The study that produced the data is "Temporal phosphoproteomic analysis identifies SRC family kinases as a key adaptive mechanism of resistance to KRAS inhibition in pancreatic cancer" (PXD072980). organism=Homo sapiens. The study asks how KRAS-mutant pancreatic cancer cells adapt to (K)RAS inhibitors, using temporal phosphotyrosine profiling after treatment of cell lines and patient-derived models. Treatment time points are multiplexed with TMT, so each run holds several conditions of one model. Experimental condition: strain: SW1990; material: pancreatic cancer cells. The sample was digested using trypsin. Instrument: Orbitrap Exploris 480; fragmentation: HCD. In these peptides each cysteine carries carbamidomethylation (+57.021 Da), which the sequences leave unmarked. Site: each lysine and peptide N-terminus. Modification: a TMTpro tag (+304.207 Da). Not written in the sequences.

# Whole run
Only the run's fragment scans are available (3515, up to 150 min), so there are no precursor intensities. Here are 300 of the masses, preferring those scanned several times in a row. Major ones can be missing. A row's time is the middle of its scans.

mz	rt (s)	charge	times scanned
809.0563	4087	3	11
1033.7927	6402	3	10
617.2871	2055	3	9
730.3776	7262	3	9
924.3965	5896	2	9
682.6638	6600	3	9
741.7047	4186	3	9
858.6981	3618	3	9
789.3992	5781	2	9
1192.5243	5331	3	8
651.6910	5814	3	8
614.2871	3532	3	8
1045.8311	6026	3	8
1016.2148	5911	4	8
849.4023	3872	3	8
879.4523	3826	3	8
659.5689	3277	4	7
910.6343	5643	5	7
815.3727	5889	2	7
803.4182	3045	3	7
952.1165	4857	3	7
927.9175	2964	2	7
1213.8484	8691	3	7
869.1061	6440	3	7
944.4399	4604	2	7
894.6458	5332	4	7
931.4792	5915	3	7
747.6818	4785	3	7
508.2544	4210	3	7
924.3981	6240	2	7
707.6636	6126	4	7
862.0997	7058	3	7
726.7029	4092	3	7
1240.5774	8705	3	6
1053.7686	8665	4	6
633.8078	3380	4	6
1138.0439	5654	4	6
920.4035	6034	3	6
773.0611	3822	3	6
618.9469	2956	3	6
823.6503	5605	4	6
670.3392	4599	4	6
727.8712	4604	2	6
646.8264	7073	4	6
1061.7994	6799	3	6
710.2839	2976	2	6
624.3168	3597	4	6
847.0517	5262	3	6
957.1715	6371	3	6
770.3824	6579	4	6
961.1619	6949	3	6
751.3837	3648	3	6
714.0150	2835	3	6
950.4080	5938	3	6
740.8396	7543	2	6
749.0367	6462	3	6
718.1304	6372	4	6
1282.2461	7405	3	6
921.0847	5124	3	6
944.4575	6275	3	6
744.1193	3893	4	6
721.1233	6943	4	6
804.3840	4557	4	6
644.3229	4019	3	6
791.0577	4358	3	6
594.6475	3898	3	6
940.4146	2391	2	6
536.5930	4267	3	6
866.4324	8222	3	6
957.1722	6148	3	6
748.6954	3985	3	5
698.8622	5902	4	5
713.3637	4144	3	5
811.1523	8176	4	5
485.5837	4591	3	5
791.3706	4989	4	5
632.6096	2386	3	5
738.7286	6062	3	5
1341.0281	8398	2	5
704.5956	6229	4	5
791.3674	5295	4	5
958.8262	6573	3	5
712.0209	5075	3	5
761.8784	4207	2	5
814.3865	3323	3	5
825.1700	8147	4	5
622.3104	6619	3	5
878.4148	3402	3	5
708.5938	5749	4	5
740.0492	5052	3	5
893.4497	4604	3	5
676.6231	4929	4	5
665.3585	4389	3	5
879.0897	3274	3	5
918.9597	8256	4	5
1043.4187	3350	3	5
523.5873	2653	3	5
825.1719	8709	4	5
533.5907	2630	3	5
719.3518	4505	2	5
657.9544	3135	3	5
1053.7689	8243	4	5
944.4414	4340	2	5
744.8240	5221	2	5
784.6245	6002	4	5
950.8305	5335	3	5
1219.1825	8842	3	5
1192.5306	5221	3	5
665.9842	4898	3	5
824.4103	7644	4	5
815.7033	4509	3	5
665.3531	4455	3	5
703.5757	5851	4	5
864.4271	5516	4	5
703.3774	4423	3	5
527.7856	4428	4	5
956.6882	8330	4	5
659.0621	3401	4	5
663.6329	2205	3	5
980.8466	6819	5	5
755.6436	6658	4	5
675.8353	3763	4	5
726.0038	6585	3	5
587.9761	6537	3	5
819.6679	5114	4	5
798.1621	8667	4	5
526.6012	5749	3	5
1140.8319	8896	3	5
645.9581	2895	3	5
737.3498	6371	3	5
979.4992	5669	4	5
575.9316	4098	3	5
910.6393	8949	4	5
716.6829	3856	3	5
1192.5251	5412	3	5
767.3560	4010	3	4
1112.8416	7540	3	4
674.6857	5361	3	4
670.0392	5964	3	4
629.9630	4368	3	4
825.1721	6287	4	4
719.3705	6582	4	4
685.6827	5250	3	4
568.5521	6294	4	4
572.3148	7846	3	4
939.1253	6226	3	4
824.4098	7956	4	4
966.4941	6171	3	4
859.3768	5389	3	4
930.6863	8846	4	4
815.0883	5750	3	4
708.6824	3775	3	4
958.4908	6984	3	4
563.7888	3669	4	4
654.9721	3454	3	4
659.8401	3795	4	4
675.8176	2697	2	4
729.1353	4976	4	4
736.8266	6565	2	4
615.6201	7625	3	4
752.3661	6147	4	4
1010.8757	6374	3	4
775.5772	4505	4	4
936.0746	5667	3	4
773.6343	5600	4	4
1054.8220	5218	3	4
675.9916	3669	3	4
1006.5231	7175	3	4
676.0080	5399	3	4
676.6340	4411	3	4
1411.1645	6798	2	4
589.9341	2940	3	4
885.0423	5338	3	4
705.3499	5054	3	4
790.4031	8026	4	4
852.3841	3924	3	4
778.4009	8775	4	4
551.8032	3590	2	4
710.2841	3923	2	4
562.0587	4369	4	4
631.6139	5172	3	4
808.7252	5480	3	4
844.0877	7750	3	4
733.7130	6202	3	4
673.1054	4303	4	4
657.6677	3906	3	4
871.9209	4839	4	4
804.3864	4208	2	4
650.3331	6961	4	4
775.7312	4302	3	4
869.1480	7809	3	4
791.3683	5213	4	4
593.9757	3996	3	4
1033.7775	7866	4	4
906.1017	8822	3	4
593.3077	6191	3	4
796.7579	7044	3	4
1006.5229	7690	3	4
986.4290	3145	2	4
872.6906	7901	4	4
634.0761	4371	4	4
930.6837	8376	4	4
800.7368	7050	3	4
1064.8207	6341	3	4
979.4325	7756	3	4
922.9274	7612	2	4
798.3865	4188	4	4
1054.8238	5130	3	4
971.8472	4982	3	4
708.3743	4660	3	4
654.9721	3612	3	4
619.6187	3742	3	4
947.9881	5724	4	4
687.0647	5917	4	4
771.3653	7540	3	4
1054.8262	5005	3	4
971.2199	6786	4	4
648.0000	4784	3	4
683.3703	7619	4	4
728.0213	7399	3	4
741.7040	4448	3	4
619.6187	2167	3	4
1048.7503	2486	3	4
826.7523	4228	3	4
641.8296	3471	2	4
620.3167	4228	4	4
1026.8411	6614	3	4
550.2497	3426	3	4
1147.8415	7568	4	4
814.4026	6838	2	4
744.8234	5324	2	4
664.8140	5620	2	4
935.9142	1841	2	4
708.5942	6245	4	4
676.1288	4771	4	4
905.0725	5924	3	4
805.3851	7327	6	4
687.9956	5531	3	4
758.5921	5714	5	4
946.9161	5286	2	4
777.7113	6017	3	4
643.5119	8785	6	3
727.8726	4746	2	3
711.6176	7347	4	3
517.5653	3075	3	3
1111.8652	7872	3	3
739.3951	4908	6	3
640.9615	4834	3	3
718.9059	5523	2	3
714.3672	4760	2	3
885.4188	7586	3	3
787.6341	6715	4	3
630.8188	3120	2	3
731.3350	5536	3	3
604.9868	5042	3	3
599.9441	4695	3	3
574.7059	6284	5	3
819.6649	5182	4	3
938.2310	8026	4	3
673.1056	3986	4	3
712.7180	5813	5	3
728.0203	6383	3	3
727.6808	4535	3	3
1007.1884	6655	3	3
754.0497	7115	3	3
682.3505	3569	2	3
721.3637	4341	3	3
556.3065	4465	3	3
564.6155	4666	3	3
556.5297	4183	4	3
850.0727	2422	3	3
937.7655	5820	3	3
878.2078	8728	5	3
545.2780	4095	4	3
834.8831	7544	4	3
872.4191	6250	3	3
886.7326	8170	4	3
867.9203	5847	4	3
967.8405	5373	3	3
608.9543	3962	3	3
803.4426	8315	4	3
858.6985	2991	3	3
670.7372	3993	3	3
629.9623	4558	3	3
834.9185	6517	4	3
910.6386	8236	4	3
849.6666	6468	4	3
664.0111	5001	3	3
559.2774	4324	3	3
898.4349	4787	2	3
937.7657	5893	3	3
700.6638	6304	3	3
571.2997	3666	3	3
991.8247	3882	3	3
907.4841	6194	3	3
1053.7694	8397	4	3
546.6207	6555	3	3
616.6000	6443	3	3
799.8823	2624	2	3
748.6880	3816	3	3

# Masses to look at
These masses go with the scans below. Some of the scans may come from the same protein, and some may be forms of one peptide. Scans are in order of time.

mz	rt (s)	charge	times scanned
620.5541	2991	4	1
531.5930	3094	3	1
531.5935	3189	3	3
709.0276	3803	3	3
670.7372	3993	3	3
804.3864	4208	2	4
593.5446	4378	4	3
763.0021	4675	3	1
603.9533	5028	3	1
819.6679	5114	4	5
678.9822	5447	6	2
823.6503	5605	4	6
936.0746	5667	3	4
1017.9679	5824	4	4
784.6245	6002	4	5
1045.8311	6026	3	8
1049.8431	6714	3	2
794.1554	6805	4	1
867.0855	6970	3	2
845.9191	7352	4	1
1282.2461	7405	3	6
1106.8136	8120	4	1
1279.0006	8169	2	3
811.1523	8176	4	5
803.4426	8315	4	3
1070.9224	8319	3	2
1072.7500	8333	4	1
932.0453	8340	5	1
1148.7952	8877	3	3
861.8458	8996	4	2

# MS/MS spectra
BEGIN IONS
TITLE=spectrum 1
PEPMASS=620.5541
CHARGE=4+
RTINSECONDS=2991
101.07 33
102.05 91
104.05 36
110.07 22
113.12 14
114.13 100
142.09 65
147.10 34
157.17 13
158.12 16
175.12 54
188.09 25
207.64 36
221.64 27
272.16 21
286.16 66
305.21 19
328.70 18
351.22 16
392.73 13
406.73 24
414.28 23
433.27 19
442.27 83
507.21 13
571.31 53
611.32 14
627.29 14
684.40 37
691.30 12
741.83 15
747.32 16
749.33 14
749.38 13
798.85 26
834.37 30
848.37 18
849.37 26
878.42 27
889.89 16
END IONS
Likeliest peptide: HELQANCY[Phospho]EEVKDR [confident]
From: Cofilin-1 (CFL1, P23528)
Annotation:
| m/z | ion |
|---|---|
| 102.05 | immonium E |
| 442.27 | b1 |
| 286.16 | b2++ |
| 175.12 | y1 |
| 571.31 | b2 |
| 684.40 | b3 |
| 101.07 | immonium Q |
| 834.37 | y10++ |
| 221.64 | b1++ |
| 798.85 | y9++ |
| 406.73 | b4++ |
| 414.28 | a1 |
| 110.07 | immonium H |
| 305.21 | whole tag |
| 889.89 | y11-NH3++ |
| 741.83 | y8++ |

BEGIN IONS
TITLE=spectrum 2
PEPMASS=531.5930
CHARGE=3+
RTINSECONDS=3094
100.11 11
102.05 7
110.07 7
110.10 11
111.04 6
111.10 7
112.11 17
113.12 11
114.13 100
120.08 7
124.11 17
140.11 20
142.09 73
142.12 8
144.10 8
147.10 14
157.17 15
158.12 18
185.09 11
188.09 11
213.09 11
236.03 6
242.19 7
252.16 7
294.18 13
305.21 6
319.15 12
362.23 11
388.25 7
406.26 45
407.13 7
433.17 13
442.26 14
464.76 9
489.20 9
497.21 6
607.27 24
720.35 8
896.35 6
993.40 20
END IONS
Likeliest peptide: TPPPYSVY[Phospho]ER [likely]; TPPPY[Phospho]SVYER [unlikely]
The site of the modification is ambiguous.
From: Dedicator of cytokinesis protein 4 (DOCK4, Q8N1I0)
Annotation (best match):
| m/z | ion |
|---|---|
| 406.26 | b1 |
| 993.40 | y7 |
| 102.05 | immonium E |
| 896.35 | y6 |
| 305.21 | whole tag |
| 497.21 | y7++ |

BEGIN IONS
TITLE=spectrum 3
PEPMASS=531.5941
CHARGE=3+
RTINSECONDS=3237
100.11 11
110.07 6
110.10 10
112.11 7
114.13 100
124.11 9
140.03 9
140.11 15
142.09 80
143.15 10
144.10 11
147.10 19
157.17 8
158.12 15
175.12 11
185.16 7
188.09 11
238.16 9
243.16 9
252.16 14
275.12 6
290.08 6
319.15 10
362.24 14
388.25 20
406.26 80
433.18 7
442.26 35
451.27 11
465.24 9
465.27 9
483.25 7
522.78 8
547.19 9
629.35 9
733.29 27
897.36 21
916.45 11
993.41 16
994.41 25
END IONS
Likeliest peptide: TPPPYSVY[Phospho]ER [confident]
From: Dedicator of cytokinesis protein 4 (DOCK4, Q8N1I0)
Annotation:
| m/z | ion |
|---|---|
| 406.26 | b1 |
| 733.29 | y5 |
| 993.41 | y7 |
| 175.12 | y1 |
| 547.19 | y3 |

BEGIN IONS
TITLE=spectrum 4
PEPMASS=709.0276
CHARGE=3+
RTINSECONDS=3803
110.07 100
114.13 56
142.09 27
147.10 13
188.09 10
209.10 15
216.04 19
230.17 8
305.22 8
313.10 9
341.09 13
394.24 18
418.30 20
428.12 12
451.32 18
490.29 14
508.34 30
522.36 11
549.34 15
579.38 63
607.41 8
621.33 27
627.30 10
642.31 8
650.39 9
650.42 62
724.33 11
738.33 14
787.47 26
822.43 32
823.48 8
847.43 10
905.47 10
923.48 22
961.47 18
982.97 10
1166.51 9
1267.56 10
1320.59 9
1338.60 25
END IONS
Likeliest peptide: LMTGDTY[Phospho]TAHAGAK [confident]
From: Tyrosine-protein kinase ABL1 (ABL1, P00519) (or a close relative)
Annotation:
| m/z | ion |
|---|---|
| 110.07 | immonium H |
| 579.38 | y3 |
| 650.42 | y4 |
| 822.43 | b5 |
| 787.47 | y5 |
| 1338.60 | b9 |
| 923.48 | b6 |
| 418.30 | b1 |
| 216.04 | immonium Y(ph) |
| 394.24 | y5++ |
| 451.32 | y1 |
| 549.34 | b2 |
| 209.10 | internal AH |
| 738.33 | b10++ |
| 522.36 | y2 |
| 1267.56 | b8 |
| 905.47 | b6-H2O |
| 1320.59 | b9-H2O |
| 650.39 | b3 |
| 1166.51 | b7 |
| 305.22 | whole tag |

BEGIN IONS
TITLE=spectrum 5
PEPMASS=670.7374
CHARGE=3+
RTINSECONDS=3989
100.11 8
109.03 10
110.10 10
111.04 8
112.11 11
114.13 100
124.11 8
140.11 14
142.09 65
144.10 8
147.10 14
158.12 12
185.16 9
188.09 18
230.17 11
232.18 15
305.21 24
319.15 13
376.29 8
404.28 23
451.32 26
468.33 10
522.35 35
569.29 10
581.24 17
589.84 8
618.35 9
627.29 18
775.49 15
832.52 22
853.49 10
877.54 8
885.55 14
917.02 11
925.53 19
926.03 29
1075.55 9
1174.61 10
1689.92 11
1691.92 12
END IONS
Likeliest peptide: VKVY[Phospho]GPGVAK [confident]
From: Filamin-A (FLNA, P21333)
Annotation:
| m/z | ion |
|---|---|
| 522.35 | y2 |
| 451.32 | y1 |
| 305.21 | whole tag |
| 404.28 | b1 |
| 832.52 | y6 |
| 775.49 | y5 |
| 1174.61 | y8 |
| 468.33 | b3++ |
| 1075.55 | y7 |
| 618.35 | b5++ |
| 589.84 | b4++ |
| 376.29 | a1 |

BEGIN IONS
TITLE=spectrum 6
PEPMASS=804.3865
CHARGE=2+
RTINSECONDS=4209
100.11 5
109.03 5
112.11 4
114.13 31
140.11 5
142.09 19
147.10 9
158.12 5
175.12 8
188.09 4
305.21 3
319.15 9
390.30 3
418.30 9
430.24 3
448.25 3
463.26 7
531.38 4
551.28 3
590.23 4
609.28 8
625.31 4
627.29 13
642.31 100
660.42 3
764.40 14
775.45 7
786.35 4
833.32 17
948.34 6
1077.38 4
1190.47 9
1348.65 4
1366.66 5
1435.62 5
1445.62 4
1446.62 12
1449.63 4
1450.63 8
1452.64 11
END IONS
Likeliest peptide: LIEDNEY[Phospho]TAR [confident]
From: Tyrosine-protein kinase Yes (YES1, P07947) (or a close relative)
Annotation:
| m/z | ion |
|---|---|
| 833.32 | y6 |
| 418.30 | b1 |
| 1190.47 | y9 |
| 175.12 | y1 |
| 775.45 | b4 |
| 948.34 | y7 |
| 590.23 | y4 |
| 1077.38 | y8 |
| 531.38 | b2 |
| 660.42 | b3 |
| 390.30 | a1 |
| 305.21 | whole tag |

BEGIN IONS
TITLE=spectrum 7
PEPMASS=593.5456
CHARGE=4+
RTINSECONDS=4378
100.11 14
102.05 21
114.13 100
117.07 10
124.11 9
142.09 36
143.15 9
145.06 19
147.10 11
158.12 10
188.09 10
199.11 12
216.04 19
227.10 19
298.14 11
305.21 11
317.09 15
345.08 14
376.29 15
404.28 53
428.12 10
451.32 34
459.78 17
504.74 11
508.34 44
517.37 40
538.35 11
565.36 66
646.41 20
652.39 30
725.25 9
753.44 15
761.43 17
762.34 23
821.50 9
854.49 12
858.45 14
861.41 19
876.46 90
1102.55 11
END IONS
Likeliest peptide: VLEDDPEATY[Phospho]TTSGGK [possible]; VLEDDPEAT[Phospho]YTTSGGK [possible]
The site of the modification is ambiguous.
From: Ephrin type-A receptor 2 (EPHA2, P29317)
Annotation (best match):
| m/z | ion |
|---|---|
| 876.46 | b5 |
| 565.36 | y3 |
| 404.28 | b1 |
| 508.34 | y2 |
| 517.37 | b2 |
| 451.32 | y1 |
| 652.39 | y4 |
| 102.05 | immonium E |
| 646.41 | b3 |
| 216.04 | immonium Y(ph) |
| 145.06 | internal SG |
| 227.10 | internal PE |
| 761.43 | b4 |
| 753.44 | y5 |
| 317.09 | internal TY[Phospho]-CO |
| 376.29 | a1 |
| 858.45 | b5-H2O |
| 345.08 | internal TY[Phospho] |
| 854.49 | y6 |
| 199.11 | internal PE-CO |
| 298.14 | internal PEA |
| 305.21 | whole tag |
| 1102.55 | b7 |
| 117.07 | internal SG-CO |

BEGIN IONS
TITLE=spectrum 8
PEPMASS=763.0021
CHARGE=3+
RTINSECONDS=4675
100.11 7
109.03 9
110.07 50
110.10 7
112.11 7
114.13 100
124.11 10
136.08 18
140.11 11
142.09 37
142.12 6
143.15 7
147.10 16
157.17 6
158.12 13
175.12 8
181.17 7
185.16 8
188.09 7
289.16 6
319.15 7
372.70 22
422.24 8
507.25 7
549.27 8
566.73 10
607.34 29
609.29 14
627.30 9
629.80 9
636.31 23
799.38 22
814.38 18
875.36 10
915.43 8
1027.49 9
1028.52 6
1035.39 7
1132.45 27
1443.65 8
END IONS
Likeliest peptide: TDDYLDQPCY[Phospho]ETINR [confident]
From: Rab GDP dissociation inhibitor beta (GDI2, P50395)
Annotation:
| m/z | ion |
|---|---|
| 1132.45 | y8 |
| 636.31 | b3 |
| 799.38 | b4 |
| 136.08 | immonium Y |
| 566.73 | y8++ |
| 875.36 | y6 |
| 1027.49 | b6 |
| 175.12 | y1 |
| 1035.39 | y7 |
| 289.16 | y2 |

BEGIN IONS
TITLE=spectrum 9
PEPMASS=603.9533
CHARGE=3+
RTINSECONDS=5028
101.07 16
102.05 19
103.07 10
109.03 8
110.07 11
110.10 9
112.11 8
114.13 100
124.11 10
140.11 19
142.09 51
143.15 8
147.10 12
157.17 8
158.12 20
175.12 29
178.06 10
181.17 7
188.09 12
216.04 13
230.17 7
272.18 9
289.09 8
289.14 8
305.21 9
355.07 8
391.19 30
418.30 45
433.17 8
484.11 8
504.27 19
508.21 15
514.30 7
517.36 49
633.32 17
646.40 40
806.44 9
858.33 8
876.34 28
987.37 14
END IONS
Likeliest peptide: LVECQY[Phospho]ELTDR [confident]
From: ARF GTPase-activating protein GIT1 (GIT1, Q9Y2X7)
Annotation:
| m/z | ion |
|---|---|
| 517.36 | b2 |
| 418.30 | b1 |
| 646.40 | b3 |
| 391.19 | y3 |
| 175.12 | y1 |
| 876.34 | y6 |
| 504.27 | y4 |
| 102.05 | immonium E |
| 633.32 | y5 |
| 101.07 | immonium Q |
| 987.37 | y7-NH3 |
| 216.04 | immonium Y(ph) |
| 305.21 | whole tag |
| 806.44 | b4 |
| 858.33 | y6-H2O |

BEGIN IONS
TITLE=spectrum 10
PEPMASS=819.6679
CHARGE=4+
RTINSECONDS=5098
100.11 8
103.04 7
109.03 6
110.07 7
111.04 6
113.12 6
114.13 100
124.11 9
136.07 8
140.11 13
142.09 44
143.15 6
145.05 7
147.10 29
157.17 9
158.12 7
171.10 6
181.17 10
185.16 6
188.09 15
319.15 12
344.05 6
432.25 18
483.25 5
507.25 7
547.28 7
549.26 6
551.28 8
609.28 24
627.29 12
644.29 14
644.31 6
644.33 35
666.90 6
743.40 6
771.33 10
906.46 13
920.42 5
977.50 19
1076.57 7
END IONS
Likeliest peptide: KTHIQDNHDGTY[Phospho]TVAYVPDVTGR [possible]; KTHIQDNHDGTYT[Phospho]VAYVPDVTGR [unlikely]; KT[Phospho]HIQDNHDGTYTVAYVPDVTGR [unlikely]; KTHIQDNHDGT[Phospho]YTVAYVPDVTGR [unlikely]
The site of the modification is ambiguous.
From: Filamin-A (FLNA, P21333)
Annotation (best match):
| m/z | ion |
|---|---|
| 644.33 | y6 |
| 977.50 | y9 |
| 432.25 | y4 |
| 906.46 | y8 |
| 136.07 | immonium Y |
| 1076.57 | y10 |
| 110.07 | immonium H |
| 547.28 | y5 |
| 743.40 | y7 |

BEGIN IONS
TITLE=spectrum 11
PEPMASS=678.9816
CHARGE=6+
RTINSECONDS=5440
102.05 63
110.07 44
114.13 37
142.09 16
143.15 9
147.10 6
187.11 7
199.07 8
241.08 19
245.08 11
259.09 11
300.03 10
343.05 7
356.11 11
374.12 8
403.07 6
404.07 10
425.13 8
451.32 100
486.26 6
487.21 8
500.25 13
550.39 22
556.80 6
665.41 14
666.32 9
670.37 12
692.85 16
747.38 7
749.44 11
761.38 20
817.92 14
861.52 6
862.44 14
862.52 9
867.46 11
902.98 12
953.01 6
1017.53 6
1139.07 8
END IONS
Likeliest peptide: CGSGPVHISGQHLVAVEEDAES[Phospho]EDEEEEDVK [probable]
From: Nucleophosmin (NPM1, P06748)
Annotation:
| m/z | ion |
|---|---|
| 451.32 | y1 |
| 102.05 | immonium E |
| 110.07 | immonium H |
| 550.39 | y2 |
| 761.38 | b12++ |
| 241.08 | internal EE-H2O |
| 692.85 | b11++ |
| 862.44 | b6 |
| 665.41 | y3 |
| 817.92 | b13++ |
| 500.25 | b7++ |
| 902.98 | b15++ |
| 867.46 | b14++ |
| 356.11 | internal EED-H2O |
| 245.08 | internal ED |
| 259.09 | internal EE |
| 666.32 | b4 |
| 374.12 | internal EED |
| 1139.07 | b19++ |
| 556.80 | b8++ |

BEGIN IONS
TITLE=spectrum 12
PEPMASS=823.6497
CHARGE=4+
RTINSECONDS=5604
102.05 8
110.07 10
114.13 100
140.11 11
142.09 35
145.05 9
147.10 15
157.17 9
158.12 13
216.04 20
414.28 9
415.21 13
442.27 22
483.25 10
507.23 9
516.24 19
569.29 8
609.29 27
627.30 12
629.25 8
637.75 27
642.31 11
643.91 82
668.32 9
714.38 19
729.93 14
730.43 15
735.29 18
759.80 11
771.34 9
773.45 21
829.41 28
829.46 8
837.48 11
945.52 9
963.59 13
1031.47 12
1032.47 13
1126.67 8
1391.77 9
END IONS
Likeliest peptide: HGSGADSDY[Phospho]ENTQSGDPLLGLEGKR [probable]
From: ARF GTPase-activating protein GIT1 (GIT1, Q9Y2X7)
Annotation:
| m/z | ion |
|---|---|
| 643.91 | y9++ |
| 829.41 | b6 |
| 637.75 | b9++ |
| 442.27 | b1 |
| 773.45 | y12++ |
| 216.04 | immonium Y(ph) |
| 516.24 | b8++ |
| 714.38 | b5 |
| 730.43 | y11++ isotope |
| 729.93 | y11++ |
| 1032.47 | b8 isotope |
| 415.21 | b6++ |
| 963.59 | y6 |
| 1031.47 | b8 |
| 837.48 | y13++ |
| 110.07 | immonium H |
| 414.28 | a1 |
| 507.23 | b8-H2O++ |
| 102.05 | immonium E |

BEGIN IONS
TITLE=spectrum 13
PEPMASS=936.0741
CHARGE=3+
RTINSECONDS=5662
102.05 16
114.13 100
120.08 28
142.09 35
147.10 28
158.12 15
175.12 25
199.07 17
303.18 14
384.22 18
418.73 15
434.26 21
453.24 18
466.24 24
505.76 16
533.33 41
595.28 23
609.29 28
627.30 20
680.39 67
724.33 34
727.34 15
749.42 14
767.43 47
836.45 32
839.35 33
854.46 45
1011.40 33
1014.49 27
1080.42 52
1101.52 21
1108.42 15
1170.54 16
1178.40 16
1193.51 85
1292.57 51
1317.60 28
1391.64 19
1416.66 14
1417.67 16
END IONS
Likeliest peptide: EVFSSCSSEVVLS[Phospho]GDDEEYQR [confident]
From: Neuroblast differentiation-associated protein AHNAK (AHNAK, Q09666)
Annotation:
| m/z | ion |
|---|---|
| 1193.51 | y10-H3PO4 |
| 680.39 | b3 |
| 1080.42 | y9-H3PO4 |
| 1292.57 | y11-H3PO4 |
| 767.43 | b4 |
| 854.46 | b5 |
| 533.33 | b2 |
| 724.33 | y5 |
| 1011.40 | y8 |
| 839.35 | y6 |
| 836.45 | b5-H2O |
| 1317.60 | b9 |
| 120.08 | immonium F |
| 1014.49 | b6 |
| 175.12 | y1 |
| 466.24 | y3 |
| 595.28 | y4 |
| 1101.52 | b7 |
| 434.26 | b1 |
| 1391.64 | y12-H3PO4 |
| 1417.67 | b10 isotope |
| 1178.40 | y9 |
| 1170.54 | b8-H2O |
| 102.05 | immonium E |
| 303.18 | y2 |
| 749.42 | b4-H2O |
| 1416.66 | b10 |

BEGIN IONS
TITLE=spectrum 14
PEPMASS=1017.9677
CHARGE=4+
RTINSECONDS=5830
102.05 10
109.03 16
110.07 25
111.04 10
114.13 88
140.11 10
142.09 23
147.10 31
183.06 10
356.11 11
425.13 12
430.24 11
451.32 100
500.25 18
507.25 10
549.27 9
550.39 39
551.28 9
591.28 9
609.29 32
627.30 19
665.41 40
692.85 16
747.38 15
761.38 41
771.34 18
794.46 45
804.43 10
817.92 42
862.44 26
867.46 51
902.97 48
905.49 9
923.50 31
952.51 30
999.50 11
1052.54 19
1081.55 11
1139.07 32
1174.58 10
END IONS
The same neutral mass as scan 11, in a different charge state, but 6 min later. Recurring here: that scan's b12++, b13++, b14++, b15++, b19++, y1, y2 and y3.
Likeliest peptide: CGSGPVHISGQHLVAVEEDAES[Phospho]EDEEEEDVK [confident]
From: Nucleophosmin (NPM1, P06748)
Annotation:
| m/z | ion |
|---|---|
| 451.32 | y1 |
| 867.46 | b14++ |
| 902.97 | b15++ |
| 794.46 | y4 |
| 817.92 | b13++ |
| 761.38 | b12++ |
| 665.41 | y3 |
| 550.39 | y2 |
| 1139.07 | b19++ |
| 923.50 | y5 |
| 952.51 | b16++ |
| 862.44 | b6 |
| 110.07 | immonium H |
| 1052.54 | y6 |
| 500.25 | b7++ |
| 692.85 | b11++ |
| 999.50 | b7 |
| 1081.55 | b18++ |
| 102.05 | immonium E |
| 1174.58 | b20++ |
| 905.49 | y5-H2O |

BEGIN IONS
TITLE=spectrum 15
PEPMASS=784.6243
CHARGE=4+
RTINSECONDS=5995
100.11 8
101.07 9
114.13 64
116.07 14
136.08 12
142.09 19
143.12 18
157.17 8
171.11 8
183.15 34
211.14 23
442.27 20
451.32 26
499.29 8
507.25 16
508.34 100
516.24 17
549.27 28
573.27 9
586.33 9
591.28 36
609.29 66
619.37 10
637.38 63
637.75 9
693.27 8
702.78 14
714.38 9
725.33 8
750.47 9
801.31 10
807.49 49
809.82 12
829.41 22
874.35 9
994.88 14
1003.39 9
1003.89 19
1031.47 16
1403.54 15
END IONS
Relative to scan 12, the neutral mass is about 156.10 Da lighter. Recurring here: that scan's b1, b5, b6, b8, b8++ and b9++. Shifted by that mass: scan 12's y6 to 807.49 (y5 here).
Likeliest peptide: HGSGADSDY[Phospho]ENTQSGDPLLGLEGK [confident]
From: ARF GTPase-activating protein GIT1 (GIT1, Q9Y2X7)
Annotation:
| m/z | ion |
|---|---|
| 508.34 | y2 |
| 637.38 | y3 |
| 807.49 | y5 |
| 183.15 | internal PL-CO |
| 451.32 | y1 |
| 211.14 | internal PL |
| 829.41 | b6 |
| 442.27 | b1 |
| 1003.89 | b16++ isotope |
| 143.12 | internal LG-CO |
| 516.24 | b8++ |
| 1031.47 | b8 |
| 1403.54 | b10 |
| 994.88 | b16-NH3++ |
| 136.08 | immonium Y |
| 809.82 | b12++ |
| 619.37 | y3-H2O |
| 1003.39 | b16++ |
| 637.75 | b9++ |
| 101.07 | immonium Q |
| 750.47 | y4 |
| 714.38 | b5 |
| 586.33 | b3 |
| 171.11 | internal LG |
| 693.27 | b10-H2O++ |
| 499.29 | b2 |

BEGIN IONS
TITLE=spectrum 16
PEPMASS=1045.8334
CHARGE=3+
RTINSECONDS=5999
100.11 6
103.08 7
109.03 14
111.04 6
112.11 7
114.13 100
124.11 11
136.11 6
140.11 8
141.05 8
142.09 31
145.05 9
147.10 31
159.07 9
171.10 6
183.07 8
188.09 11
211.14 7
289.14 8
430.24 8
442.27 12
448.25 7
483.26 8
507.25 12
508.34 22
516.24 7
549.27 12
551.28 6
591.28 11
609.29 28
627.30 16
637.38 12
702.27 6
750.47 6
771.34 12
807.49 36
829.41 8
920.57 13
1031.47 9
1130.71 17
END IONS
Same neutral mass as scan 15, in a different charge state and at about the same time. Recurring here: that scan's b1, b6, b8, b8++, y2, y3, y4 and y5.
Likeliest peptide: HGSGADSDY[Phospho]ENTQSGDPLLGLEGK [probable]
From: ARF GTPase-activating protein GIT1 (GIT1, Q9Y2X7)
Annotation:
| m/z | ion |
|---|---|
| 807.49 | y5 |
| 508.34 | y2 |
| 1130.71 | y8 |
| 920.57 | y6 |
| 637.38 | y3 |
| 442.27 | b1 |
| 1031.47 | b8 |
| 829.41 | b6 |
| 516.24 | b8++ |
| 750.47 | y4 |
| 702.27 | b10++ |

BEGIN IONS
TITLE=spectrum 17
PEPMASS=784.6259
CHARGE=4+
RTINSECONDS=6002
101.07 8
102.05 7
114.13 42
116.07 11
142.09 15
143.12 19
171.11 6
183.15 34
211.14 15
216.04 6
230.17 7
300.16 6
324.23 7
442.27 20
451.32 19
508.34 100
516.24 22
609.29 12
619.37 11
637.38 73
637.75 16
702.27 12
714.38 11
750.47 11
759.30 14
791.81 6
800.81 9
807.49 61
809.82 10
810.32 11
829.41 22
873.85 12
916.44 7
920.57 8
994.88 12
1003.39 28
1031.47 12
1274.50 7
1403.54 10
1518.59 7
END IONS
The same neutral mass as scan 16, in a different charge state and at about the same time. The peaks in common include that scan's b8, b8++, b10++, y2, y3, y4, y5 and y6.
Likeliest peptide: HGSGADSDY[Phospho]ENTQSGDPLLGLEGK [confident]
From: ARF GTPase-activating protein GIT1 (GIT1, Q9Y2X7)
Annotation:
| m/z | ion |
|---|---|
| 508.34 | y2 |
| 637.38 | y3 |
| 807.49 | y5 |
| 183.15 | internal PL-CO |
| 1003.39 | b16++ |
| 516.24 | b8++ |
| 829.41 | b6 |
| 442.27 | b1 |
| 451.32 | y1 |
| 143.12 | internal LG-CO |
| 637.75 | b9++ |
| 211.14 | internal PL |
| 759.30 | b11++ |
| 1031.47 | b8 |
| 702.27 | b10++ |
| 873.85 | b13++ |
| 994.88 | b16-NH3++ |
| 714.38 | b5 |
| 750.47 | y4 |
| 810.32 | b12++ isotope |
| 619.37 | y3-H2O |
| 1403.54 | b10 |
| 809.82 | b12++ |
| 800.81 | b12-H2O++ |
| 920.57 | y6 |
| 101.07 | immonium Q |
| 102.05 | immonium E |
| 916.44 | b7 |
| 324.23 | internal PLL |
| 1274.50 | b9 |
| 216.04 | immonium Y(ph) |
| 171.11 | internal LG |
| 300.16 | internal GLE |

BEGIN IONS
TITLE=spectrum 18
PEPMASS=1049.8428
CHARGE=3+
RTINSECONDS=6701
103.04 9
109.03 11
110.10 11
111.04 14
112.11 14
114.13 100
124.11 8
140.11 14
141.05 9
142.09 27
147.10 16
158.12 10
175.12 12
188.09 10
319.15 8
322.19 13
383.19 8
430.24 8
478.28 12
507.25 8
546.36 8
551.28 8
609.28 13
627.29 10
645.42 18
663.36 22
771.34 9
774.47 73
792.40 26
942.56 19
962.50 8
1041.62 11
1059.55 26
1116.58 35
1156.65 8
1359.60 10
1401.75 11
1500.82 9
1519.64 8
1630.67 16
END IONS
Likeliest peptide: LQVEPAVDTSGVQCY[Phospho]GPGIEGQGVFR [confident]
From: Filamin-A (FLNA, P21333)
Annotation:
| m/z | ion |
|---|---|
| 774.47 | b4 |
| 1116.58 | y11 |
| 1059.55 | y10 |
| 792.40 | y7 |
| 663.36 | y6 |
| 942.56 | b6 |
| 645.42 | b3 |
| 1630.67 | y14-NH3 |
| 322.19 | y2 |
| 175.12 | y1 |
| 478.28 | y4 |
| 1041.62 | b7 |
| 1401.75 | b11 |
| 1359.60 | y12 |
| 1500.82 | b12 |
| 962.50 | y9 |
| 546.36 | b2 |
| 383.19 | internal PAVD |
| 1156.65 | b8 |
| 1519.64 | y13 |

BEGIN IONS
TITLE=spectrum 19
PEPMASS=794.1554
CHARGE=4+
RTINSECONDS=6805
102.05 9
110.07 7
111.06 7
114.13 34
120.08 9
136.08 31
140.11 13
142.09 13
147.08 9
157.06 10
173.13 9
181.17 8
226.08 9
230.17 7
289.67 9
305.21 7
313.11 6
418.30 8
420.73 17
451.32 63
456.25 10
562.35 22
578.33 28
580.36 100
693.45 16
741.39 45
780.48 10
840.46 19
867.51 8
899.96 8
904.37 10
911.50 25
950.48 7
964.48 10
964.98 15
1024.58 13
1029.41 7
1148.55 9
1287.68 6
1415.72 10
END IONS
Likeliest peptide: ICDQWDALGSLT[Phospho]HSRREALEK [unlikely]; ICDQWDALGS[Phospho]LTHSRREALEK [unlikely]; ICDQWDALGSLTHS[Phospho]RREALEK [unlikely]
The site of the modification is ambiguous.
From: Alpha-actinin-4 (ACTN4, O43707)
Annotation (best match):
| m/z | ion |
|---|---|
| 580.36 | y2 |
| 451.32 | y1 |
| 578.33 | b2 |
| 562.35 | y2-H2O |
| 693.45 | y3 |
| 102.05 | immonium E |
| 418.30 | b1 |
| 305.21 | whole tag |
| 110.07 | immonium H |
Another precursor seems to contribute: LCYVALDFEQEM[Oxidation]ATAASSSSLEK (4+, m/z 794.41): b3 741.39, y4 780.48, b4 840.46, y5 867.51, b5 911.50, b6 1024.58, b9 1415.72

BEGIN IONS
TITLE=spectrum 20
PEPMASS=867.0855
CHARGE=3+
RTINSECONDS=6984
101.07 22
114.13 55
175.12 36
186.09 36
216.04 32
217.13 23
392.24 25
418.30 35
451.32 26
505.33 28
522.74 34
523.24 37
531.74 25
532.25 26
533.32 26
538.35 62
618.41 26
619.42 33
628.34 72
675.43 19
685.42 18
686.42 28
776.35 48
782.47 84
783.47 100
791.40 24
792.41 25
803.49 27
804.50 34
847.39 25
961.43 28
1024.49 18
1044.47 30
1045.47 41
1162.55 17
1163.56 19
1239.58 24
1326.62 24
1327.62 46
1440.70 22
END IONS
Likeliest peptide: DLY[Phospho]ANTVLSGGTTMYPGIADR [probable]
From: Actin, cytoplasmic 2 (ACTG1, P63261) (or a close relative)
Annotation:
| m/z | ion |
|---|---|
| 628.34 | y6 |
| 776.35 | b3 |
| 175.12 | y1 |
| 216.04 | immonium Y(ph) |
| 1044.47 | b6-H2O |
| 961.43 | b5 |
| 505.33 | a2 |
| 533.32 | b2 |
| 392.24 | a1 |
| 847.39 | b4 |
| 791.40 | y7 |
| 1163.56 | y11-H2O |

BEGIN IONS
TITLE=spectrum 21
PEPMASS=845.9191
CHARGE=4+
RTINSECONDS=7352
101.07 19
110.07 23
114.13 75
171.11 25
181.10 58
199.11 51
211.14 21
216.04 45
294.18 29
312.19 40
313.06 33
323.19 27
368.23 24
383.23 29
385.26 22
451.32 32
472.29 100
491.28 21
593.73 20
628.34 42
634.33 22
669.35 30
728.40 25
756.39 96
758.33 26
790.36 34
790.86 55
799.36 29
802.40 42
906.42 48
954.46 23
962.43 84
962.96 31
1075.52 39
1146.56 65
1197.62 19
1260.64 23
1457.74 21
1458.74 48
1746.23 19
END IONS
Likeliest peptide: ADHQPLTEASY[Phospho]VNLPTIALCNTDSPLR [probable]
From: Small ribosomal subunit protein uS2B (RPSA2, A0A8I5KQE6) (or a close relative)
Annotation:
| m/z | ion |
|---|---|
| 472.29 | y4 |
| 756.39 | b4 |
| 962.43 | y8 |
| 1146.56 | y10 |
| 181.10 | internal PT-H2O |
| 790.86 | b11-H2O++ isotope |
| 199.11 | internal PT |
| 216.04 | immonium Y(ph) |
| 628.34 | b3 |
| 802.40 | y7 |
| 312.19 | internal PLT |
| 1075.52 | y9 |
| 790.36 | b11-H2O++ |
| 294.18 | internal PLT-H2O |
| 383.23 | internal PTIA |
| 799.36 | b11++ |
| 171.11 | internal PT-CO |
| 728.40 | a4 |
| 368.23 | y3-NH3 |
| 110.07 | immonium H |
| 385.26 | y3 |
| 634.33 | b9++ |
| 491.28 | b2 |
| 211.14 | internal PL |
| 1457.74 | y13 |
| 101.07 | immonium Q |

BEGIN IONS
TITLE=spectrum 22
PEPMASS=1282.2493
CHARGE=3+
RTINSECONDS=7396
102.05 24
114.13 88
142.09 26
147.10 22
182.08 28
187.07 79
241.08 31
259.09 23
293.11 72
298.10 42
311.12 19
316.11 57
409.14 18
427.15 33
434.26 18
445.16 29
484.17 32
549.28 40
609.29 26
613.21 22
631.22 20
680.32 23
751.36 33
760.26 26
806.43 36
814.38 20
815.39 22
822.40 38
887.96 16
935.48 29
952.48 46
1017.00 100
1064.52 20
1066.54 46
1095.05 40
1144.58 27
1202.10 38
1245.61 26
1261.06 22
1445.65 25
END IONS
Likeliest peptide: EDMAALEKDYEEVGVDSVEGEGEEEGEEY [confident]
From: Tubulin alpha-1B chain (TUBA1B, P68363) (or a close relative)
Annotation:
| m/z | ion |
|---|---|
| 1017.00 | b12++ |
| 187.07 | internal EG |
| 293.11 | y2-H2O |
| 316.11 | internal EGE |
| 952.48 | b11++ |
| 1066.54 | b13++ |
| 298.10 | internal EGE-H2O |
| 1095.05 | b14++ |
| 549.28 | b2 |
| 822.40 | b5 |
| 1202.10 | b16++ |
| 806.43 | b9++ |
| 751.36 | b4 |
| 241.08 | internal EE-H2O |
| 935.48 | b6 |
| 445.16 | internal EGEE |
| 182.08 | y1 |
| 1144.58 | b15++ |
| 1245.61 | b17++ |
| 102.05 | immonium E |
| 680.32 | b3 |
| 259.09 | internal EE |
| 1064.52 | b7 |
| 311.12 | y2 |
| 434.26 | b1 |
| 887.96 | b10++ |

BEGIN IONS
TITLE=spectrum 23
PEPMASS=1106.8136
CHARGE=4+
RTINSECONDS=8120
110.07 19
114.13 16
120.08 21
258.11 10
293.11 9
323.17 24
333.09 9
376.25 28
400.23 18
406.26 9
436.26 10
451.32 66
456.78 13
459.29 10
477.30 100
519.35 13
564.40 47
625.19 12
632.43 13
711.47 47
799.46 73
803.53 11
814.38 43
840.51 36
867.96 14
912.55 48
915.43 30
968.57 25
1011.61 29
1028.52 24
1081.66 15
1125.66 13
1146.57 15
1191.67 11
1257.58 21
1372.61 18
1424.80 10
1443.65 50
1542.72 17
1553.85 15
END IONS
Likeliest peptide: ATPPQIVNGDQYCGDYELFVEAVEQNTLQEFLK [probable]
From: SH3 domain-binding glutamic acid-rich-like protein 3 (SH3BGRL3, Q9H299)
Annotation:
| m/z | ion |
|---|---|
| 477.30 | b2 |
| 799.46 | b5 |
| 451.32 | y1 |
| 912.55 | b6 |
| 711.47 | y3 |
| 564.40 | y2 |
| 840.51 | y4 |
| 1011.61 | b7 |
| 376.25 | b1 |
| 968.57 | y5 |
| 323.17 | internal PPQ |
| 120.08 | immonium F |
| 1081.66 | y6 |
| 1553.85 | y10 |
| 1125.66 | b8 |
| 258.11 | internal EQ |
| 459.29 | b2-H2O |
| 436.26 | internal PPQI |
| 1424.80 | y9 |
| 293.11 | internal YE |
| 333.09 | internal CGD |

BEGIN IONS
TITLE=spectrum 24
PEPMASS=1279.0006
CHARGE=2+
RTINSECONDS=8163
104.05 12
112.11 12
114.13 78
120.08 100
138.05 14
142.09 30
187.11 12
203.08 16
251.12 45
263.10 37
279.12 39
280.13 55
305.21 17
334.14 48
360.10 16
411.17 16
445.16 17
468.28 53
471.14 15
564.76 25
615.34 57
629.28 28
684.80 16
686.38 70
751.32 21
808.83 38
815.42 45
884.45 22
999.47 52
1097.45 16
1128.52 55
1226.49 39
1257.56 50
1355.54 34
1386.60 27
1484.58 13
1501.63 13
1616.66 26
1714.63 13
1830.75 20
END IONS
Likeliest peptide: YFAES[Phospho]DEEEDDVDFAMFN [confident]
From: DNA topoisomerase 2-beta (TOP2B, Q02880)
Annotation:
| m/z | ion |
|---|---|
| 120.08 | immonium F |
| 686.38 | b3 |
| 615.34 | b2 |
| 1128.52 | b7-H3PO4 |
| 280.13 | y2 |
| 468.28 | b1 |
| 999.47 | b6-H3PO4 |
| 1257.56 | b8-H3PO4 |
| 334.14 | internal DFA |
| 815.42 | b4 |
| 251.12 | internal MF-CO |
| 1226.49 | b7 |
| 279.12 | internal MF |
| 263.10 | y2-NH3 |
| 1355.54 | b8 |
| 1386.60 | b9-H3PO4 |
| 1616.66 | b11-H3PO4 |
| 884.45 | b5-H3PO4 |
| 1830.75 | b13-H3PO4 |
| 305.21 | whole tag |
| 445.16 | internal DDVD |
| 203.08 | internal AM |
| 411.17 | y3 |
| 1097.45 | b6 |
| 360.10 | internal EDD |
| 1501.63 | b10-H3PO4 |
| 1714.63 | b11 |
| 1484.58 | b9 |
| 104.05 | immonium M |

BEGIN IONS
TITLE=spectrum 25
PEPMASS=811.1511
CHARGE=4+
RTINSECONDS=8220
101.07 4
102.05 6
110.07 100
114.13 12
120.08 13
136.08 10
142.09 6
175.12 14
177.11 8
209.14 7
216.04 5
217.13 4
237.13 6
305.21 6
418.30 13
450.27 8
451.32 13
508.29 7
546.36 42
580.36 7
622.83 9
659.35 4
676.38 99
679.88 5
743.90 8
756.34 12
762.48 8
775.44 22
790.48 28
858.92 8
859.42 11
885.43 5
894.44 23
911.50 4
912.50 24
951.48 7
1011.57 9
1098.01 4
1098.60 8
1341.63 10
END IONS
Likeliest peptide: LQPFHSTELEDDAIY[Phospho]SVHVPAGLYR [confident]
From: ARF GTPase-activating protein GIT1 (GIT1, Q9Y2X7)
Annotation:
| m/z | ion |
|---|---|
| 110.07 | immonium H |
| 676.38 | y6 |
| 546.36 | b2 |
| 790.48 | b4 |
| 912.50 | y8 |
| 894.44 | b13++ |
| 775.44 | y7 |
| 175.12 | y1 |
| 418.30 | b1 |
| 120.08 | immonium F |
| 859.42 | b12++ isotope |
| 136.08 | immonium Y |
| 1341.63 | y11 |
| 622.83 | b8++ |
| 1011.57 | y9 |
| 858.92 | b12++ |
| 743.90 | b10++ |
| 762.48 | a4 |
| 1098.60 | y10 |
| 209.14 | internal VH-CO |
| 508.29 | y4 |
| 305.21 | whole tag |
| 237.13 | internal VH |
| 102.05 | immonium E |
| 885.43 | b13-H2O++ |
| 216.04 | immonium Y(ph) |
| 101.07 | immonium Q |
| 659.35 | y6-NH3 |

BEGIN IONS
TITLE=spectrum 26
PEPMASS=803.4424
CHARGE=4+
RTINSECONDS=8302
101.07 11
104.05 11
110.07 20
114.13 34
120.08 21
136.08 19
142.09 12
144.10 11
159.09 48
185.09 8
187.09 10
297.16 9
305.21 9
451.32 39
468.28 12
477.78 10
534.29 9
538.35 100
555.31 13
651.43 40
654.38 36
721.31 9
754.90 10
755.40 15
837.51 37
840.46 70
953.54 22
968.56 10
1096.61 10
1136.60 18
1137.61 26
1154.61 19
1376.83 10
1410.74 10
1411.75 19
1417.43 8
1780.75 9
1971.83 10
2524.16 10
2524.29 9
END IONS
Likeliest peptide: YSVWIGGSILASLSTFQQMWISK [confident]
From: Actin, cytoplasmic 2 (ACTG1, P63261) (or a close relative)
Annotation:
| m/z | ion |
|---|---|
| 538.35 | y2 |
| 840.46 | b4 |
| 159.09 | immonium W |
| 651.43 | y3 |
| 451.32 | y1 |
| 837.51 | y4 |
| 654.38 | b3 |
| 953.54 | b5 |
| 120.08 | immonium F |
| 1154.61 | b8 |
| 136.08 | immonium Y |
| 1136.60 | b8-H2O |
| 555.31 | b2 |
| 468.28 | b1 |
| 101.07 | immonium Q |
| 104.05 | immonium M |
| 968.56 | y5 |
| 1096.61 | y6 |
| 305.21 | whole tag |

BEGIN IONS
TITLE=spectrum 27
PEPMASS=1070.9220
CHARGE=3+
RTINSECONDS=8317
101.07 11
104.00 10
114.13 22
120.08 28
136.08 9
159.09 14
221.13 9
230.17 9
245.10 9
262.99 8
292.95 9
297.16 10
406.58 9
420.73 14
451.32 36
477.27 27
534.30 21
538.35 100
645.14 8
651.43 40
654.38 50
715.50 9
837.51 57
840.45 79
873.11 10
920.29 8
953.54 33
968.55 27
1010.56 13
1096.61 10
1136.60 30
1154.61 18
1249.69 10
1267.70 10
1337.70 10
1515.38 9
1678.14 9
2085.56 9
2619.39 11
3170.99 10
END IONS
Same neutral mass as scan 26, at another charge and at about the same time. Shared peaks include that scan's b5, b8, y1, y2, y3, y4, y5 and y6.
Likeliest peptide: YSVWIGGSILASLSTFQQMWISK [confident]
From: Actin, cytoplasmic 2 (ACTG1, P63261) (or a close relative)
Annotation:
| m/z | ion |
|---|---|
| 538.35 | y2 |
| 840.45 | b4 |
| 837.51 | y4 |
| 654.38 | b3 |
| 651.43 | y3 |
| 451.32 | y1 |
| 953.54 | b5 |
| 1136.60 | b8-H2O |
| 120.08 | immonium F |
| 968.55 | y5 |
| 1154.61 | b8 |
| 159.09 | immonium W |
| 1010.56 | b6 |
| 101.07 | immonium Q |
| 1096.61 | y6 |
| 1249.69 | b9-H2O |
| 1267.70 | b9 |
| 136.08 | immonium Y |

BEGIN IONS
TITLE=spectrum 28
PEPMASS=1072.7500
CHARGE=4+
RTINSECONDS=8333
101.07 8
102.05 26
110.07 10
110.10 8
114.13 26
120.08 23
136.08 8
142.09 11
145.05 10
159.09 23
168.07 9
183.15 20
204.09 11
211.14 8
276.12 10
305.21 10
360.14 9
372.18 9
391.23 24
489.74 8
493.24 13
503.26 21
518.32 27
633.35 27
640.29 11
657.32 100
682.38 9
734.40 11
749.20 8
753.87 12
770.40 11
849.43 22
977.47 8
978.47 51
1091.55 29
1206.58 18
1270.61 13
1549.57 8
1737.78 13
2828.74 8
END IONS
Likeliest peptide: GGVDTDELDSNVDDWEEETIEFFVTEEIIPLGNQE [probable]
From: Eukaryotic translation initiation factor 3 subunit B (EIF3B, P55884)
Annotation:
| m/z | ion |
|---|---|
| 657.32 | y6 |
| 978.47 | b7 |
| 1091.55 | b8 |
| 633.35 | b4 |
| 518.32 | b3 |
| 102.05 | immonium E |
| 159.09 | immonium W |
| 120.08 | immonium F |
| 849.43 | b6 |
| 183.15 | internal IP-CO |
| 1206.58 | b9 |
| 734.40 | b5 |
| 770.40 | y7 |
| 640.29 | y6-NH3 |
| 276.12 | y2 |
| 305.21 | whole tag |
| 360.14 | internal EET |
| 372.18 | internal EEI |
| 211.14 | internal IP |
| 101.07 | immonium Q |

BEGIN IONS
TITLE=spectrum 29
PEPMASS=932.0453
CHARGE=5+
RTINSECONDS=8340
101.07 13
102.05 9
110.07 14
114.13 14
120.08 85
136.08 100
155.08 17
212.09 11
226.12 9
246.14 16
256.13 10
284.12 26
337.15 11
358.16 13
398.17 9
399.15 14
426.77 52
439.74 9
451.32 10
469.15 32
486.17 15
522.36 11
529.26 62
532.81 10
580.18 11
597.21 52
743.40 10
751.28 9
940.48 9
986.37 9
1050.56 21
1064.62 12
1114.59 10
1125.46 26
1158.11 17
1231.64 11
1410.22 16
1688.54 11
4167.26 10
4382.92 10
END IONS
Likeliest peptide: KDPDERPTFEYIQSFLEDYFTATEPQY[Phospho]QPGENL [probable]
From: Tyrosine-protein kinase Yes (YES1, P07947)
Annotation:
| m/z | ion |
|---|---|
| 136.08 | immonium Y |
| 120.08 | immonium F |
| 529.26 | y5 |
| 597.21 | internal PQY[Phospho]Q |
| 426.77 | b2++ |
| 469.15 | internal PQY[Phospho] |
| 284.12 | internal PGE |
| 1125.46 | y9 |
| 1050.56 | b12++ |
| 155.08 | internal PG |
| 1158.11 | b14++ |
| 1410.22 | b18++ |
| 246.14 | y2 |
| 358.16 | y3-NH3 |
| 101.07 | immonium Q |
| 1064.62 | b4 |
| 1231.64 | b15++ |
| 532.81 | b4++ |
| 1114.59 | b13++ |
| 743.40 | b13+++ |
| 102.05 | immonium E |
| 398.17 | internal PGEN |
| 226.12 | internal PQ |
| 751.28 | internal PQY[Phospho]QPG |
| 940.48 | b18+++ |

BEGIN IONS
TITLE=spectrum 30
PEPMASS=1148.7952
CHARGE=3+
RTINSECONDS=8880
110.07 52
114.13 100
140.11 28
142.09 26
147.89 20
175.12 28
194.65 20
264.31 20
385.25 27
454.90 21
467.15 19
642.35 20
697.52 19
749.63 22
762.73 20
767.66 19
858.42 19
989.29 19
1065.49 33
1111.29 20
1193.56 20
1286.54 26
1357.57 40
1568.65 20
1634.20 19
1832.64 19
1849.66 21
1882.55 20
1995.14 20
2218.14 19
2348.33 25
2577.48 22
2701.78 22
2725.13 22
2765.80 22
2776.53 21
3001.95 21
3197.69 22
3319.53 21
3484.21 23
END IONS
Likeliest peptide: SQSDLDDQHDY[Phospho]DSVAS[Phospho]DEDTDQEPLR [likely]
From: ARF GTPase-activating protein GIT1 (GIT1, Q9Y2X7), if the peptide is right
Annotation:
| m/z | ion |
|---|---|
| 110.07 | immonium H |
| 1357.57 | y12-H3PO4 |
| 1065.49 | b7 |
| 175.12 | y1 |
| 385.25 | y3 |
| 1286.54 | y11-H3PO4 |
| 642.35 | y5 |
| 1193.56 | b8 |
| 858.42 | y7 |

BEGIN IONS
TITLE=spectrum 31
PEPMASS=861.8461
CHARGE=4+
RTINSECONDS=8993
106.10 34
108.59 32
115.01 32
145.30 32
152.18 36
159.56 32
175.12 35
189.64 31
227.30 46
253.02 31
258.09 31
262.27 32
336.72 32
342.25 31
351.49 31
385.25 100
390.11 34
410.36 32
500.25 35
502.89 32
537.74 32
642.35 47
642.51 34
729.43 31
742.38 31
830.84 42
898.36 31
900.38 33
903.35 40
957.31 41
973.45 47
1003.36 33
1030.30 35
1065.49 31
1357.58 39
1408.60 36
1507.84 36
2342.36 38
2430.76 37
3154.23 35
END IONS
Likeliest peptide: SQSDLDDQHDY[Phospho]DSVAS[Phospho]DEDTDQEPLR [possible]; SQSDLDDQHDYDS[Phospho]VAS[Phospho]DEDTDQEPLR [unlikely]
The site of the modification is ambiguous.
From: ARF GTPase-activating protein GIT1 (GIT1, Q9Y2X7), if the peptide is right
Annotation (best match):
| m/z | ion |
|---|---|
| 385.25 | y3 |
| 973.45 | y8 |
| 642.35 | y5 |
| 1357.58 | y12-H3PO4 |
| 175.12 | y1 |
| 1065.49 | b7 |

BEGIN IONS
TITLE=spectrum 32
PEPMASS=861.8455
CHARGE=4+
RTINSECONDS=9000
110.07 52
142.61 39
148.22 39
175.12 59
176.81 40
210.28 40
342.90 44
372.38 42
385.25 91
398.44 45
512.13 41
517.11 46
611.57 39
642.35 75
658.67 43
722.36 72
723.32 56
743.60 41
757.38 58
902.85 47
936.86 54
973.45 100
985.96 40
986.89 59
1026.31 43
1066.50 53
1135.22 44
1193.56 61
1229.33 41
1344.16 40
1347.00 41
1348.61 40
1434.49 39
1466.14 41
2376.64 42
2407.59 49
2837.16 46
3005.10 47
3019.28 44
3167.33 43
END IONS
Likeliest peptide: SQSDLDDQHDY[Phospho]DS[Phospho]VASDEDTDQEPLR [likely]; SQSDLDDQHDY[Phospho]DSVAS[Phospho]DEDTDQEPLR [unlikely]
The site of the modification is ambiguous.
From: ARF GTPase-activating protein GIT1 (GIT1, Q9Y2X7)
Annotation (best match):
| m/z | ion |
|---|---|
| 973.45 | y8 |
| 385.25 | y3 |
| 642.35 | y5 |
| 722.36 | b4 |
| 1193.56 | b8 |
| 175.12 | y1 |
| 757.38 | y6 |
| 723.32 | b10++ |
| 936.86 | b13-H3PO4++ |
| 110.07 | immonium H |

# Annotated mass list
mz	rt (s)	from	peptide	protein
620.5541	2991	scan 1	HELQANCY[Phospho]EEVKDR	CFL1
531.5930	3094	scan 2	TPPPYSVY[Phospho]ER (site uncertain)	DOCK4
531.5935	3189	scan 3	TPPPYSVY[Phospho]ER	DOCK4
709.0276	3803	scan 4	LMTGDTY[Phospho]TAHAGAK	ABL1 (or a close relative)
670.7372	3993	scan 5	VKVY[Phospho]GPGVAK	FLNA
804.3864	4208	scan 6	LIEDNEY[Phospho]TAR	YES1 (or a close relative)
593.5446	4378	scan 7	VLEDDPEATY[Phospho]TTSGGK (site uncertain)	EPHA2
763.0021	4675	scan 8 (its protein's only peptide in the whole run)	TDDYLDQPCY[Phospho]ETINR	GDI2 (rests on one peptide)
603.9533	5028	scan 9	LVECQY[Phospho]ELTDR	GIT1
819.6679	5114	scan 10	KTHIQDNHDGTY[Phospho]TVAYVPDVTGR (site uncertain)	FLNA
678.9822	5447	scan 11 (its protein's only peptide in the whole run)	CGSGPVHISGQHLVAVEEDAES[Phospho]EDEEEEDVK	NPM1 (rests on one peptide)
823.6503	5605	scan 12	HGSGADSDY[Phospho]ENTQSGDPLLGLEGKR	GIT1
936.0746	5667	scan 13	EVFSSCSSEVVLS[Phospho]GDDEEYQR	AHNAK
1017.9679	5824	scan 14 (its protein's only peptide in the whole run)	CGSGPVHISGQHLVAVEEDAES[Phospho]EDEEEEDVK	NPM1 (rests on one peptide)
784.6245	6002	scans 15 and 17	HGSGADSDY[Phospho]ENTQSGDPLLGLEGK	GIT1
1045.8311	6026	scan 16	HGSGADSDY[Phospho]ENTQSGDPLLGLEGK	GIT1
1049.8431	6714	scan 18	LQVEPAVDTSGVQCY[Phospho]GPGIEGQGVFR	FLNA
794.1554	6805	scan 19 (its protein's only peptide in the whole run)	ICDQWDALGSLT[Phospho]HSRREALEK (site uncertain)	ACTN4 (rests on one peptide)
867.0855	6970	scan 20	DLY[Phospho]ANTVLSGGTTMYPGIADR	ACTG1 (or a close relative)
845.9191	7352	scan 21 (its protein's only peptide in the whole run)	ADHQPLTEASY[Phospho]VNLPTIALCNTDSPLR	RPSA2 (or a close relative) (rests on one peptide)
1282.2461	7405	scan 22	EDMAALEKDYEEVGVDSVEGEGEEEGEEY	TUBA1B (or a close relative)
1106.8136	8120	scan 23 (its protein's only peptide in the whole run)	ATPPQIVNGDQYCGDYELFVEAVEQNTLQEFLK	SH3BGRL3 (rests on one peptide)
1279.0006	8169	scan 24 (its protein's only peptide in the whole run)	YFAES[Phospho]DEEEDDVDFAMFN	TOP2B (rests on one peptide)
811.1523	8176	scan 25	LQPFHSTELEDDAIY[Phospho]SVHVPAGLYR	GIT1
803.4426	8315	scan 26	YSVWIGGSILASLSTFQQMWISK	ACTG1 (or a close relative)
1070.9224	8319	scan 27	YSVWIGGSILASLSTFQQMWISK	ACTG1 (or a close relative)
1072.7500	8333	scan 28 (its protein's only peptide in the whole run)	GGVDTDELDSNVDDWEEETIEFFVTEEIIPLGNQE	EIF3B (rests on one peptide)
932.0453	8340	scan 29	KDPDERPTFEYIQSFLEDYFTATEPQY[Phospho]QPGENL	YES1
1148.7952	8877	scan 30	SQSDLDDQHDY[Phospho]DSVAS[Phospho]DEDTDQEPLR (uncertain)	GIT1, if the peptide is right
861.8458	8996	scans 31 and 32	SQSDLDDQHDY[Phospho]DS[Phospho]VASDEDTDQEPLR (site uncertain)	GIT1

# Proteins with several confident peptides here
- Scans 5, 10 and 18: 3 peptides of Filamin-A (FLNA, P21333). These scans cover residues 772-781, 1247-1272 and 1593-1615 of its 2647 residues.
- Scans 6 and 29: 2 peptides of Tyrosine-protein kinase Yes (YES1, P07947). These scans cover residues 420-429 and 511-543 of its 543 residues. 1 of the peptides could also come from a close relative.
- Scans 9, 12, 15, 16, 17, 25 and 32: 5 peptides of ARF GTPase-activating protein GIT1 (GIT1, Q9Y2X7). These scans cover residues 219-229, 373-398, 531-555 and 590-614 of its 761 residues. Scans 30 and 31 may belong here too.
- Scans 20, 26 and 27: 2 peptides of Actin, cytoplasmic 2 (ACTG1, P63261). These scans cover residues 292-312 and 337-359 of its 375 residues. Each could also come from a close relative.